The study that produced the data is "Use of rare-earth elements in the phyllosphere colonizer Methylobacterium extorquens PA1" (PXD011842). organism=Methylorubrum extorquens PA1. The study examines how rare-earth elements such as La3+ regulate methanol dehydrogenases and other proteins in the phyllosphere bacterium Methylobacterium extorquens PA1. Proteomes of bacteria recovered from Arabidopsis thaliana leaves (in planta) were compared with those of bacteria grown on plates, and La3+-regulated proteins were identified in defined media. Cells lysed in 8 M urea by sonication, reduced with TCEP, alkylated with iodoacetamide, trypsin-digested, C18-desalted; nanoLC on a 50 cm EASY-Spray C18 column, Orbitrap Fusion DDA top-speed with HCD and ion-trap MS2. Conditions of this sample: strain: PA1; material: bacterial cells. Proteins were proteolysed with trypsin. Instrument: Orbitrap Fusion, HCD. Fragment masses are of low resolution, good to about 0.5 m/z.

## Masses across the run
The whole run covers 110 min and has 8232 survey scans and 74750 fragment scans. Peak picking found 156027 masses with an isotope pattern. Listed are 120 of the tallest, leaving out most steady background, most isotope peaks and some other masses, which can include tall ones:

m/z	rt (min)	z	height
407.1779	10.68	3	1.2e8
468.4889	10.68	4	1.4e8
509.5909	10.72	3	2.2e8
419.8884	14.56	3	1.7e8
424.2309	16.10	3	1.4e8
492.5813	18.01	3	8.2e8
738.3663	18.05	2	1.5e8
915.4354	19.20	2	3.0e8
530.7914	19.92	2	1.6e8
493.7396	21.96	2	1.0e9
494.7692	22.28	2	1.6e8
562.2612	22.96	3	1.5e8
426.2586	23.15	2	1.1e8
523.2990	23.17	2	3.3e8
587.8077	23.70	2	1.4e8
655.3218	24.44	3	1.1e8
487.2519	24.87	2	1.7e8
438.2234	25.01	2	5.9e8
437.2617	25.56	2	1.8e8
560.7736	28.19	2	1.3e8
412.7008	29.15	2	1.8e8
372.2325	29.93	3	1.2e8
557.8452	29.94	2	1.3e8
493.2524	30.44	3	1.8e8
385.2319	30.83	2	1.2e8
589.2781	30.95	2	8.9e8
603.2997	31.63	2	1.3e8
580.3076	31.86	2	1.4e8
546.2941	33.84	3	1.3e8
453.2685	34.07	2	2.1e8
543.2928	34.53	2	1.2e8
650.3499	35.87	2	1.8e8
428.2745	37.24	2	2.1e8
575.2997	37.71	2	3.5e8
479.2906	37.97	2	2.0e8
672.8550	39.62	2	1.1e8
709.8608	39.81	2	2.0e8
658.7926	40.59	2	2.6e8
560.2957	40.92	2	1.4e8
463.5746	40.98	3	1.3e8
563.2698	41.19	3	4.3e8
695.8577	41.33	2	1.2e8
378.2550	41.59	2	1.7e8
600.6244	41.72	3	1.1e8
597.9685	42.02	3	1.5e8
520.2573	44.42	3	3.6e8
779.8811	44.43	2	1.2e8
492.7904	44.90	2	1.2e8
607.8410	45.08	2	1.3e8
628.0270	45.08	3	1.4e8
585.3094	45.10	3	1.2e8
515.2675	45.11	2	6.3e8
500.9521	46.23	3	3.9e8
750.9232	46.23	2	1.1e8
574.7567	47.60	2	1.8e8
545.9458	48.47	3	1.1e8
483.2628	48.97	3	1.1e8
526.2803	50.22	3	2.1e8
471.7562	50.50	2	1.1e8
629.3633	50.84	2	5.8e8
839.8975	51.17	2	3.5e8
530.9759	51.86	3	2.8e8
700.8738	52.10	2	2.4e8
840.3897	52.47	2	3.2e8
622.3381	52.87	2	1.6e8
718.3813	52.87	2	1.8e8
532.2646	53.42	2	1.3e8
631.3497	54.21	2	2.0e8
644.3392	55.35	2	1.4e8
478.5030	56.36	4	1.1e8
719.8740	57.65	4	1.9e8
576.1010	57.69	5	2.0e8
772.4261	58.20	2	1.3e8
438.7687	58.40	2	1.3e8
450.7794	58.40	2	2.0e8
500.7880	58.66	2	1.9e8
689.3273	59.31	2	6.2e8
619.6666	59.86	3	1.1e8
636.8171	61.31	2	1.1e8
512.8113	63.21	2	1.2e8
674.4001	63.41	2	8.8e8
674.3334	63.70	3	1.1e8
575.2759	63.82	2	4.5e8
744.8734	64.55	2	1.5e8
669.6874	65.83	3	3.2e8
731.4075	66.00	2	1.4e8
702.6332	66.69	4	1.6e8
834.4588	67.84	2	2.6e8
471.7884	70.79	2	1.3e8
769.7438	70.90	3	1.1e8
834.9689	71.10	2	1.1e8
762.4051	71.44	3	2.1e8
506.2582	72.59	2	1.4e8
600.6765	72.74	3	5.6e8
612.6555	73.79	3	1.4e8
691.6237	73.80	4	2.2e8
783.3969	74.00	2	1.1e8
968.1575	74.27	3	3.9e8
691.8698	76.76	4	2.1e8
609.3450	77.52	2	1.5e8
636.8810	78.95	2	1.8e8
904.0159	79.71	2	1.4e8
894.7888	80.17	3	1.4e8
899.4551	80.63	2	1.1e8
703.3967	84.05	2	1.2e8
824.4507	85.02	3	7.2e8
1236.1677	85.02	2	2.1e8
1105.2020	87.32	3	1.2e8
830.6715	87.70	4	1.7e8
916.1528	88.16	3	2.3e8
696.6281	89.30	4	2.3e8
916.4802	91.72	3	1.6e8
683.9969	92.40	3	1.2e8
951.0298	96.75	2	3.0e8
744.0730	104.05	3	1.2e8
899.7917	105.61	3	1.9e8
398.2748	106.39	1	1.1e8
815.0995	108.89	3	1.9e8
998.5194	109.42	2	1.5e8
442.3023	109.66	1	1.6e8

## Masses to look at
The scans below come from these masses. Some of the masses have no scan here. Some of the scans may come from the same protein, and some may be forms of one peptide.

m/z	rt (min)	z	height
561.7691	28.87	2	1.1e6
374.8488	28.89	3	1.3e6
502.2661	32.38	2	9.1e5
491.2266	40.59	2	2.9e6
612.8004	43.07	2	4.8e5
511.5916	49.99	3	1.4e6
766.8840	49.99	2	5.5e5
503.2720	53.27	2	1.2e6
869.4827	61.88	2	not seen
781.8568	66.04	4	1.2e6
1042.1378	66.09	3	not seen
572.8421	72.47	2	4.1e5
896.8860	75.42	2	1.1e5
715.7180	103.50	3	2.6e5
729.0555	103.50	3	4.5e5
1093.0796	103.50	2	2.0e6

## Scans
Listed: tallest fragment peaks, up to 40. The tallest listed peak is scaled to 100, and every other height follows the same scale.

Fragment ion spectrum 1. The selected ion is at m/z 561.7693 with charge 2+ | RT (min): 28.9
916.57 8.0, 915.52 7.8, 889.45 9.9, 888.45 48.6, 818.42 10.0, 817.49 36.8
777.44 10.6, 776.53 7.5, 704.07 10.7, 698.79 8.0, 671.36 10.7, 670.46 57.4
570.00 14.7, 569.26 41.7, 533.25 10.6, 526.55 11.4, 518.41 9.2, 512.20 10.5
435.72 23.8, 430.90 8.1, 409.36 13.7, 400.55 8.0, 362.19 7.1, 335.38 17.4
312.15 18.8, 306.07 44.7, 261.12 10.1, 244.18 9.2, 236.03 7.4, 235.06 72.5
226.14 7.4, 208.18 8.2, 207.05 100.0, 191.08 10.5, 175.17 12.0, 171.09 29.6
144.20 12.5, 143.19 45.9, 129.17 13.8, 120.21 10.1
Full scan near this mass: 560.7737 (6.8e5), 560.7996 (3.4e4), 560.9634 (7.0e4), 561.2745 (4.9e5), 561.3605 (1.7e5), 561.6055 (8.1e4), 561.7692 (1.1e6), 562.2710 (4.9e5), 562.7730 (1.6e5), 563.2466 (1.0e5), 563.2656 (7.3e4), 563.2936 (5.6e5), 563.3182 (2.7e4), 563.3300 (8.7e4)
Explained peaks:
175.17  y1
207.05  a2
235.06  b2
306.07  b3
312.15  y2
409.36  y7^2
435.72  y8-H2O^2
512.20  y4
518.41  y9^2
569.26  y5
670.46  y6
671.36  y6 iso1
817.49  y7
818.42  y7 iso1
888.45  y8
889.45  y8 iso1
Match: SFAFTGAEHR - very high, 99%

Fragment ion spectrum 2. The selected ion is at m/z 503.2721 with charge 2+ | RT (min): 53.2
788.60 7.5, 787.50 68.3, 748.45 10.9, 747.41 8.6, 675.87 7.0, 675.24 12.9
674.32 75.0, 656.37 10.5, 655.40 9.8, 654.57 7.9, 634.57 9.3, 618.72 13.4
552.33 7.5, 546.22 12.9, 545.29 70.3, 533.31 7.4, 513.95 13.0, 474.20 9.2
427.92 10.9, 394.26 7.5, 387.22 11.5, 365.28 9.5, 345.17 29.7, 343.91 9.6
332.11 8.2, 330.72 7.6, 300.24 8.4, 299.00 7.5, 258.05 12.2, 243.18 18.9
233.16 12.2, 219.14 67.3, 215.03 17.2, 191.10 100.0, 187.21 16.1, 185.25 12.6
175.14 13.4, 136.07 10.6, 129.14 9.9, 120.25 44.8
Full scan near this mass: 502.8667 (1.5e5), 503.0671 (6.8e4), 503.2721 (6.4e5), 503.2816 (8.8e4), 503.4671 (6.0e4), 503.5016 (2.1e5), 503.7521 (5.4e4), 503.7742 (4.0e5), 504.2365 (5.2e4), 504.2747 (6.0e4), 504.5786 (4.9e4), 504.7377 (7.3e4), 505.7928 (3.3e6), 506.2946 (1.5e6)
Explained peaks:
120.25  F immonium
191.10  a2
215.03  y2-NH3
219.14  b2
332.11  b3
345.17  y3
394.26  y7^2
474.20  y4
545.29  y5
546.22  y5 iso1
656.37  y6-H2O
674.32  y6
675.24  y6 iso1
787.50  y7
788.60  y7 iso1
Match: AFLEAELRG - very high, 99%

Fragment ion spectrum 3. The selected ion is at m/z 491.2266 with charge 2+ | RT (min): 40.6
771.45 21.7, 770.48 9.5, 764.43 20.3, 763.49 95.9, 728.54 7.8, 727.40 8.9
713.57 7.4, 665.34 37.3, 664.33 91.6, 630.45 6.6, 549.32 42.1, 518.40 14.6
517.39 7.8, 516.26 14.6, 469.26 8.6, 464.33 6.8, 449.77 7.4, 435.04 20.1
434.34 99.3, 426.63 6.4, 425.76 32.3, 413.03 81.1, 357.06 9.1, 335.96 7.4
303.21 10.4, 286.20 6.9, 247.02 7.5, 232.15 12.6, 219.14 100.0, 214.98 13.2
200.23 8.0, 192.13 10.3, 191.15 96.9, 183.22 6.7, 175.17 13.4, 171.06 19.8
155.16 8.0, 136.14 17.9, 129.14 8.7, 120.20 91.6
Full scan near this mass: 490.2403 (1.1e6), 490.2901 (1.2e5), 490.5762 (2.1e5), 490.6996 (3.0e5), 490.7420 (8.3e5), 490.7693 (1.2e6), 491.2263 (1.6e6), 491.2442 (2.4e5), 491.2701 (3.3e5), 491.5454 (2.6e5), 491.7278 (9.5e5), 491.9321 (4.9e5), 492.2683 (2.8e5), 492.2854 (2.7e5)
Explained peaks:
120.20  F immonium
175.17  y1
191.15  a2
219.14  b2
232.15  y2
286.20  y3-NH3
303.21  y3
434.34  y4
549.32  y5
664.33  y6
665.34  y6 iso1
763.49  y7
764.43  y7 iso1
Match: AFVDDMAGR - very high, 99%

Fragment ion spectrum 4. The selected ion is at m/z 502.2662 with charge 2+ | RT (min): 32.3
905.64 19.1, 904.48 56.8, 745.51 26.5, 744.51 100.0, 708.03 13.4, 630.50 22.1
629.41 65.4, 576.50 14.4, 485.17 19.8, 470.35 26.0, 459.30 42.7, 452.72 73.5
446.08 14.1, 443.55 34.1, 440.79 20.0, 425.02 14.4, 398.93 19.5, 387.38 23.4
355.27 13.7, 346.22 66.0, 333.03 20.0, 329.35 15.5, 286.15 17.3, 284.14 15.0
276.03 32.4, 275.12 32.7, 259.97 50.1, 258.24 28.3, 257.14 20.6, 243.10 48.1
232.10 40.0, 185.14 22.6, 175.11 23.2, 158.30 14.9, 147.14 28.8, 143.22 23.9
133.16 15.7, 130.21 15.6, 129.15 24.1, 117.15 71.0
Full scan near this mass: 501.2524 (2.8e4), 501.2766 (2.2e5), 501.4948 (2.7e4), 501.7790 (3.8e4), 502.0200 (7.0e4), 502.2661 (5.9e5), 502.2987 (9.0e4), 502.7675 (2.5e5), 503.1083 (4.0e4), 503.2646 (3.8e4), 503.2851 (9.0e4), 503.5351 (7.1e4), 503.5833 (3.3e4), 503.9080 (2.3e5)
Explained peaks:
129.15  y1-H2O
147.14  y1
232.10  a2
257.14  y2-H2O
258.24  y2-NH3
275.12  y2
346.22  y3
452.72  y8^2
459.30  y4
629.41  y6
630.50  y6 iso1
744.51  y7
745.51  y7 iso1
904.48  y8
905.64  y8 iso1
Match: VC(cam)DGLLAQK - very high, 99%

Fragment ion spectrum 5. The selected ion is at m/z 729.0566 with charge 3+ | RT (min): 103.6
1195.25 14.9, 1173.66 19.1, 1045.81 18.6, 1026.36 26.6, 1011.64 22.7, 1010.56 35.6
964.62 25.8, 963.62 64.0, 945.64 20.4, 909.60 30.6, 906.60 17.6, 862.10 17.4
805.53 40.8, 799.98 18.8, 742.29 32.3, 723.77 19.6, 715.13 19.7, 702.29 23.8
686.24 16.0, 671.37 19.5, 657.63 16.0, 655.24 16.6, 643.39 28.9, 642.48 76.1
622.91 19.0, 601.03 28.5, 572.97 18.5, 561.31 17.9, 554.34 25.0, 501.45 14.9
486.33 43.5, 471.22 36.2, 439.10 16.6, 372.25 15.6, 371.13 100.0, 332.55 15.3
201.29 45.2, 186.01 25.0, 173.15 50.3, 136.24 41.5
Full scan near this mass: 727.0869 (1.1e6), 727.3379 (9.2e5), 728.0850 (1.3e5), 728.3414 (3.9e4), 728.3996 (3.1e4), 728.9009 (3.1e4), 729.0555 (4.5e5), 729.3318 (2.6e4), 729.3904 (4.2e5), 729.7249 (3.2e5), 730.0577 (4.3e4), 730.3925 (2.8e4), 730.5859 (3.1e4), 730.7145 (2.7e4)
Explained peaks:
136.24  Y immonium
173.15  a2
201.29  b2
371.13  y3
471.22  b5
486.33  y4
642.48  y6
643.39  y6 iso1
702.29  y13^2
805.53  y7
906.60  y8
945.64  y9-H2O
963.62  y9
1010.56  b10
1011.64  b10 iso1
Match: SLGNVVDPLDLVGTYGVDPVR - very high, 99%

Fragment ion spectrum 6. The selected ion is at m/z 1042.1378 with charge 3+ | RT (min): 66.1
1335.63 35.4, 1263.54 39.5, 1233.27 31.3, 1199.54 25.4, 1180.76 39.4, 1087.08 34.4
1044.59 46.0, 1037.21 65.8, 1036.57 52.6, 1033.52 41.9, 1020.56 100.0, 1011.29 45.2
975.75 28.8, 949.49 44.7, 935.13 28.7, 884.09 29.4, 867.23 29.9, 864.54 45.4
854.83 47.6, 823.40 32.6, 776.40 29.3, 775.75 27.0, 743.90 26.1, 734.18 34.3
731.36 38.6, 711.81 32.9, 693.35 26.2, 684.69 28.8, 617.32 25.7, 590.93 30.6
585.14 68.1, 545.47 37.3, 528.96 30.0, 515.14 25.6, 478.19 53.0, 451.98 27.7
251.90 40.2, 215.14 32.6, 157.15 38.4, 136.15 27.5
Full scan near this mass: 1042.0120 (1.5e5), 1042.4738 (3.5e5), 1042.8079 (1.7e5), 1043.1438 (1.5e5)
Explained peaks:
136.15  Y immonium
157.15  y1-H2O
251.90  y4^2
478.19  b4
528.96  y10^2
617.32  y5
684.69  y13-H2O^2 or y13-NH3^2
693.35  y13^2
731.36  b12^2
935.13  b15^2
949.49  y17^2
1199.54  y21^2 or a10
Match: YAGWYSVRDEAYYDEAETALGPDGNRR - high, 90%

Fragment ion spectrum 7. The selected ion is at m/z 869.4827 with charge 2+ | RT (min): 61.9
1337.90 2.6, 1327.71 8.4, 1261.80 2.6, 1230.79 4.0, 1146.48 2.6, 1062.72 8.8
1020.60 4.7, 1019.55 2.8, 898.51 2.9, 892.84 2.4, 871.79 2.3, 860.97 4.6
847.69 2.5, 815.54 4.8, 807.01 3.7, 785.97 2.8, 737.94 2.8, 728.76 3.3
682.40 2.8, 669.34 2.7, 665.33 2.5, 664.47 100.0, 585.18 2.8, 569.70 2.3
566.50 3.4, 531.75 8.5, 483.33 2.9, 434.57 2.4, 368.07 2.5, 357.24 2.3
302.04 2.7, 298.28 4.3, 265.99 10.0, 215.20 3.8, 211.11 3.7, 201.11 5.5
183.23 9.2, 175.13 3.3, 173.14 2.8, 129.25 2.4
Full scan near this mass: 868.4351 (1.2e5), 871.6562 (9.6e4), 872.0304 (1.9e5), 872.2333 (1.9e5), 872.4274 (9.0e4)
Explained peaks:
173.14  a2
175.13  y1
183.23  b2-H2O
201.11  b2
298.28  b3
357.24  y3-H2O
483.33  y9^2
531.75  y10^2
585.18  y5
664.47  y13^2
1062.72  y10
1230.79  y12
1327.71  y13
Match: TVPLPPAPPPGEPIEAR - very high, 99%

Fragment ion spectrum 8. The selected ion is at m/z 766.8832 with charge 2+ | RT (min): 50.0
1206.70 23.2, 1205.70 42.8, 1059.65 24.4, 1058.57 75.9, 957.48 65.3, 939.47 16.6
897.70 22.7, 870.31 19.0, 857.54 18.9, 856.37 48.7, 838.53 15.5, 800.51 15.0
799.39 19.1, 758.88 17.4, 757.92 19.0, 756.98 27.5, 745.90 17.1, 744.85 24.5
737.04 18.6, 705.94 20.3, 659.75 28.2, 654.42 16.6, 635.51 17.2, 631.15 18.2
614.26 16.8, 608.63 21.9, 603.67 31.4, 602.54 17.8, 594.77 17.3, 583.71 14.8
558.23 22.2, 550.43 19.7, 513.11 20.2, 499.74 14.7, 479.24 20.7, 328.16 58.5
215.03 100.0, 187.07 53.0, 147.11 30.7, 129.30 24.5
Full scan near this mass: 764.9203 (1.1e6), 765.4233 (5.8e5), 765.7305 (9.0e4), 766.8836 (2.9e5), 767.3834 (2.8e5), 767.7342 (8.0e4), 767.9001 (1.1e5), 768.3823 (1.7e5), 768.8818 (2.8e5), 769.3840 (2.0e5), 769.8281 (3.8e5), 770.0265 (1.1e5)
Explained peaks:
147.11  y1
187.07  a2
215.03  b2
328.16  b3
479.24  y9^2
558.23  b5-H2O
603.67  y11^2
659.75  y12^2
799.39  y7
856.37  y8
857.54  y8 iso1
939.47  y9-H2O
957.48  y9
1058.57  y10
1059.65  y10 iso1
1205.70  y11
1206.70  y11 iso1
Match: DVLFTTGTDEHGLK - very high, 99%

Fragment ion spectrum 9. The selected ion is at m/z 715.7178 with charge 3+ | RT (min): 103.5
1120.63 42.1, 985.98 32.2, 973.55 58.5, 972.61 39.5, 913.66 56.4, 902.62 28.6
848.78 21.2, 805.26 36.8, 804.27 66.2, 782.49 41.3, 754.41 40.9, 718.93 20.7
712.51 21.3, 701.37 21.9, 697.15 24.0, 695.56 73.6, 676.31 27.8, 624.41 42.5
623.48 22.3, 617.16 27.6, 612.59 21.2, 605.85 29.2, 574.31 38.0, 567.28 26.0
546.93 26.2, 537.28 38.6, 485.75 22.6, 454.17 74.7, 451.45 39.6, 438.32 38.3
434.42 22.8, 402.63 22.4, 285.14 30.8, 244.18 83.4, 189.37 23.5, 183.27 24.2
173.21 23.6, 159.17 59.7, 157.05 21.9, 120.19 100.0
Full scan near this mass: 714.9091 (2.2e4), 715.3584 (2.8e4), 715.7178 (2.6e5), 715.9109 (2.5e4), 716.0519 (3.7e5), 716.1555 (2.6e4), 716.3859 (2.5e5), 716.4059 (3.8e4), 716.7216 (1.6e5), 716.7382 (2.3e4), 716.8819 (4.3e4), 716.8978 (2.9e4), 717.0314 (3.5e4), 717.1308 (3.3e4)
Explained peaks:
120.19  F immonium
159.17  W immonium
244.18  y2
285.14  b2
402.63  b6^2
451.45  b7^2
454.17  y4
567.28  y5
617.16  b10^2
624.41  y6
695.56  y7
782.49  y8
804.27  b6
805.26  b6 iso1
913.66  y9
972.61  b8
Match: FHAVYWPAFLMSAGLPLPK - very high, 99%

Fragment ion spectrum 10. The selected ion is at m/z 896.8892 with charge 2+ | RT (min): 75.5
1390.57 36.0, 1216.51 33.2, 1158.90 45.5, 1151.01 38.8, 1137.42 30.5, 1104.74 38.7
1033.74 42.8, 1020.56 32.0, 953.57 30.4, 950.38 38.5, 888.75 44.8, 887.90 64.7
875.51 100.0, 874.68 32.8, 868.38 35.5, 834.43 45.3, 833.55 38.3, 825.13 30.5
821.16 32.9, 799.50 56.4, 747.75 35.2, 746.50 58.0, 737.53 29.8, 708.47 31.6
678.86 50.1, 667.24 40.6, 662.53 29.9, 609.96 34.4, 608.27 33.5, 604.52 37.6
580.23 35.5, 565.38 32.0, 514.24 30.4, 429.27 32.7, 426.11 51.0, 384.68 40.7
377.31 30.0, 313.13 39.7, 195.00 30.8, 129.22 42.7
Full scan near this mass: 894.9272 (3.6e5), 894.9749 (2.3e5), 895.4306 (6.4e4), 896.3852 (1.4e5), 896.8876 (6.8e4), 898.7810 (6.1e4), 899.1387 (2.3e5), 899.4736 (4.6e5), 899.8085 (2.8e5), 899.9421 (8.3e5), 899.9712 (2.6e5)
Explained peaks: none made
Match: no confident match

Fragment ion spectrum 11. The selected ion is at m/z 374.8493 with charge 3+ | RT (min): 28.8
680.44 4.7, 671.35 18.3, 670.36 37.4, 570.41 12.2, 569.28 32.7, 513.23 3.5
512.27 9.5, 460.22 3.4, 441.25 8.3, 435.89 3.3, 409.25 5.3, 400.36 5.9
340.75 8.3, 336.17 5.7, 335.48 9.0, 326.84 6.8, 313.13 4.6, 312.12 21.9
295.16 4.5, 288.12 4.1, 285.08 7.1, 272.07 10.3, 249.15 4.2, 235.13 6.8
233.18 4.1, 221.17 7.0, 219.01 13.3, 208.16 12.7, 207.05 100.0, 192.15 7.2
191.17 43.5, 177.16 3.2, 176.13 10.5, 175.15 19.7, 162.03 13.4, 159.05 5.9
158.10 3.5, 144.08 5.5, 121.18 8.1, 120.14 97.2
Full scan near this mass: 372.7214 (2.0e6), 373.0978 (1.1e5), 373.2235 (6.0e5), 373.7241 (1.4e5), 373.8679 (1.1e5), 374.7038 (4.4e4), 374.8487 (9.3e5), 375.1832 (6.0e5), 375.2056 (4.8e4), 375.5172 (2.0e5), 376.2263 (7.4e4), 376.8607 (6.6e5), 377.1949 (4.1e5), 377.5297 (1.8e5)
Same neutral mass as scan 1, in a different charge state and at about the same time. The peaks in common include scan 1's b2, y1, y2, y4, y5, y6 and y7^2.
Explained peaks:
120.14  F immonium
158.10  y1-NH3
175.15  y1
207.05  a2
221.17  y3^2
235.13  b2
285.08  y5^2
288.12  b3-H2O
295.16  y2-NH3
312.12  y2
409.25  y7^2
441.25  y3
512.27  y4
513.23  y4 iso1
569.28  y5
570.41  y5 iso1
670.36  y6
671.35  y6 iso1
Match: SFAFTGAEHR - very high, 99%

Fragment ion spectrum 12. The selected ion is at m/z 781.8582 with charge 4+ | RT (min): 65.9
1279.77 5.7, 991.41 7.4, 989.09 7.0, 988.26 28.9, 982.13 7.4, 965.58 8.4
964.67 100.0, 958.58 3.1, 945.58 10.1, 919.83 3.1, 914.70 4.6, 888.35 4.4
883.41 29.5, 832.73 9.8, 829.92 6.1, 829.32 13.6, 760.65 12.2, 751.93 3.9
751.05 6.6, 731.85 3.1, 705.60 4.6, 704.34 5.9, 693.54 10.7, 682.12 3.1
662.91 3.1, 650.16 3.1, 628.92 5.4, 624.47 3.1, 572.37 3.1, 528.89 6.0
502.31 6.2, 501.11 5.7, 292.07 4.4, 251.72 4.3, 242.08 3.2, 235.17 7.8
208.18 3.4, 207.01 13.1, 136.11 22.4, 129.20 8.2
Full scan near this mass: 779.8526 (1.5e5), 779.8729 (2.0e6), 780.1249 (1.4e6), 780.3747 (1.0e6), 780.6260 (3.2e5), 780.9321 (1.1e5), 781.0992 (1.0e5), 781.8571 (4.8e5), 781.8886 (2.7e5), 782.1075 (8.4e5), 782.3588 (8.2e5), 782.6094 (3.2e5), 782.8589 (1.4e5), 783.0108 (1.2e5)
Same neutral mass as scan 6, at another charge and at about the same time. Shared peaks include that scan's y4^2, y10^2 and y13^2.
Explained peaks:
136.11  Y immonium
207.01  a2
235.17  b2
251.72  y4^2
292.07  b3
501.11  y14^3
502.31  y4
528.89  y10^2
628.92  y12^2
693.54  y13^2
751.05  y14^2
832.73  y15^2
883.41  y23^3
945.58  y24^3
988.26  y26^3
Match: YAGWYSVRDEAYYDEAETALGPDGNRR - high, 90%

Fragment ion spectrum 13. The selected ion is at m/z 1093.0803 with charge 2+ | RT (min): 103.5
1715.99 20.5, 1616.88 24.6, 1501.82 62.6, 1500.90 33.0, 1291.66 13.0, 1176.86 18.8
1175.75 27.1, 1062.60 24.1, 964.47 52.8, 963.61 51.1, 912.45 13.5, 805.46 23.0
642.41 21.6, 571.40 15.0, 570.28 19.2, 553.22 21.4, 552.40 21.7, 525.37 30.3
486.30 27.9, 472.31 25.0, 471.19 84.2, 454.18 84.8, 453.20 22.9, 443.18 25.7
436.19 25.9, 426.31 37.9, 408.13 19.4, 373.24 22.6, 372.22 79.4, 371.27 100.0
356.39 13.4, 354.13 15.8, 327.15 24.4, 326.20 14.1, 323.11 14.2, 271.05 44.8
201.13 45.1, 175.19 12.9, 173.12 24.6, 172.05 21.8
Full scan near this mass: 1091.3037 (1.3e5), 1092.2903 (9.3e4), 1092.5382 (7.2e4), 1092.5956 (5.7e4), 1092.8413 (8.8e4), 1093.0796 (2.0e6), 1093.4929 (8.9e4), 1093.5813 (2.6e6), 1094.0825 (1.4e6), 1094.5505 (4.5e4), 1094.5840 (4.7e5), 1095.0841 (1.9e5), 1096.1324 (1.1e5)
Same neutral mass as scan 5, at another charge and at about the same time. Shared peaks include scan 5's b2, b5, y3, y4, y6, y7 and y9.
Explained peaks:
173.12  a2
175.19  y1
201.13  b2
354.13  b4-H2O
371.27  y3
443.18  a5
453.20  b5-H2O
454.18  b5-NH3
471.19  b5
472.31  b5 iso1
486.30  y4
552.40  b6-H2O
570.28  b6
642.41  y6
805.46  y7
963.61  y9
964.47  y18^2
1062.60  y10
1175.75  y11
1176.86  y11 iso1
1500.90  y14
Match: SLGNVVDPLDLVGTYGVDPVR - very high, 99%

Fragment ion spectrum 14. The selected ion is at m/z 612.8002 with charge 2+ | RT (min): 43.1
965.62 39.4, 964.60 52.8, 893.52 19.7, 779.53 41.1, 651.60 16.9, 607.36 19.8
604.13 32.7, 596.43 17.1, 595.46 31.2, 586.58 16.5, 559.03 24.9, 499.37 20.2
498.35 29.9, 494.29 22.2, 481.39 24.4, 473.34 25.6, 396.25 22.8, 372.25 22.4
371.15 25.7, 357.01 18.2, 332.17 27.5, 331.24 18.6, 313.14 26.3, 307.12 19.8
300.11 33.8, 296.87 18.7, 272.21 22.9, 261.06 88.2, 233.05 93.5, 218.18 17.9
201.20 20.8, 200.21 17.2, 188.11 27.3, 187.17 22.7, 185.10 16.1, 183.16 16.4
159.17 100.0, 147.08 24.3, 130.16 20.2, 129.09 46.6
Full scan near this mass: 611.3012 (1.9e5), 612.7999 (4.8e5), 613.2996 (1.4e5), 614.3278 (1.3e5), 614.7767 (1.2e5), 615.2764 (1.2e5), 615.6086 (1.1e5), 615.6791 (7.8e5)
Explained peaks:
129.09  y1-H2O
147.08  y1
200.21  y2-H2O
201.20  y2-NH3
218.18  y2
233.05  a2
261.06  b2
313.14  y3-H2O
331.24  y3
332.17  b3
494.29  y4
604.13  p-H2O^2
607.36  y5
779.53  y7
893.52  y8
964.60  y9
965.62  y9 iso1
Match: MEANGDIYLAK - very high, 99%

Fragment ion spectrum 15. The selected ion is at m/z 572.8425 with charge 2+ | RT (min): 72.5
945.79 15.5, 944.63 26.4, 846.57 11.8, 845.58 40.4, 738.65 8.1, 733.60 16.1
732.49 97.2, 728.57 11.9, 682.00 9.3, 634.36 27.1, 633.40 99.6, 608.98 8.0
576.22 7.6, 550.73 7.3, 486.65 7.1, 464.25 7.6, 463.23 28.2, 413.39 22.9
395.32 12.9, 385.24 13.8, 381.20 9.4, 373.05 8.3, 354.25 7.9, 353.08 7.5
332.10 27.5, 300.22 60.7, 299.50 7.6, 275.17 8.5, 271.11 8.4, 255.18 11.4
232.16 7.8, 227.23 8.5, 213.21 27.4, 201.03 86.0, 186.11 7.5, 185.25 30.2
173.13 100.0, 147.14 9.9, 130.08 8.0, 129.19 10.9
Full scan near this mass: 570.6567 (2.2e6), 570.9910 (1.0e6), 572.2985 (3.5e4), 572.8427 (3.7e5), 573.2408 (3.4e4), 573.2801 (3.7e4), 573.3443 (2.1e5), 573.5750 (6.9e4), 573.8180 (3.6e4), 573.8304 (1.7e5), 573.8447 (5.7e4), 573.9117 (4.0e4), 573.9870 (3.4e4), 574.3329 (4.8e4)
Explained peaks:
129.19  y1-H2O
147.14  y1
173.13  a2
201.03  b2
275.17  y3
300.22  b3
332.10  y4
385.24  a4
395.32  b4-H2O
413.39  b4
463.23  y5
464.25  y5 iso1
576.22  y6
633.40  y7
634.36  y7 iso1
732.49  y8
733.60  y8 iso1
845.58  y9
846.57  y9 iso1
944.63  y10
945.79  y10 iso1
Match: SIVLVGLMGAGK - very high, 99%

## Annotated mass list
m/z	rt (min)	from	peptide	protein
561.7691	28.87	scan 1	SFAFTGAEHR	metG
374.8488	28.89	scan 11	SFAFTGAEHR	metG
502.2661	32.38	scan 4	VC(cam)DGLLAQK	aroK
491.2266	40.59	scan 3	AFVDDMAGR	metG
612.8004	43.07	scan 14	MEANGDIYLAK	metG
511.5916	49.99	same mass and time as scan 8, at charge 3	DVLFTTGTDEHGLK	metG
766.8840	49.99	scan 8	DVLFTTGTDEHGLK	metG
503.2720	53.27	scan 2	AFLEAELRG	aroK
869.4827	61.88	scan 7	TVPLPPAPPPGEPIEAR	aroK
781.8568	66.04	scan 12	YAGWYSVRDEAYYDEAETALGPDGNRR	metG
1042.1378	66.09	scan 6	YAGWYSVRDEAYYDEAETALGPDGNRR	metG
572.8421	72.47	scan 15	SIVLVGLMGAGK	aroK
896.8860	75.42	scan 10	unknown	-
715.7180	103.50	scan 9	FHAVYWPAFLMSAGLPLPK	metG
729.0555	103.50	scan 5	SLGNVVDPLDLVGTYGVDPVR	metG
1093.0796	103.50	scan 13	SLGNVVDPLDLVGTYGVDPVR	metG

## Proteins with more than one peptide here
- Scans 1, 3, 5, 6, 8, 9, 11, 12, 13 and 14: 7 peptides of Methionine--tRNA ligase (metG, A0A2N9AL13, Methylorubrum extorquens). These scans cover residues 48-61, 75-83, 117-154, 274-292, 310-330 and 489-498 of its 522 residues.
- Scans 2, 4, 7 and 15: 4 peptides of Multifunctional fusion protein (aroK, A0A2N9AUD2, Methylorubrum extorquens). These scans cover residues 2-18, 27-38, 296-304 and 571-579 of its 579 residues.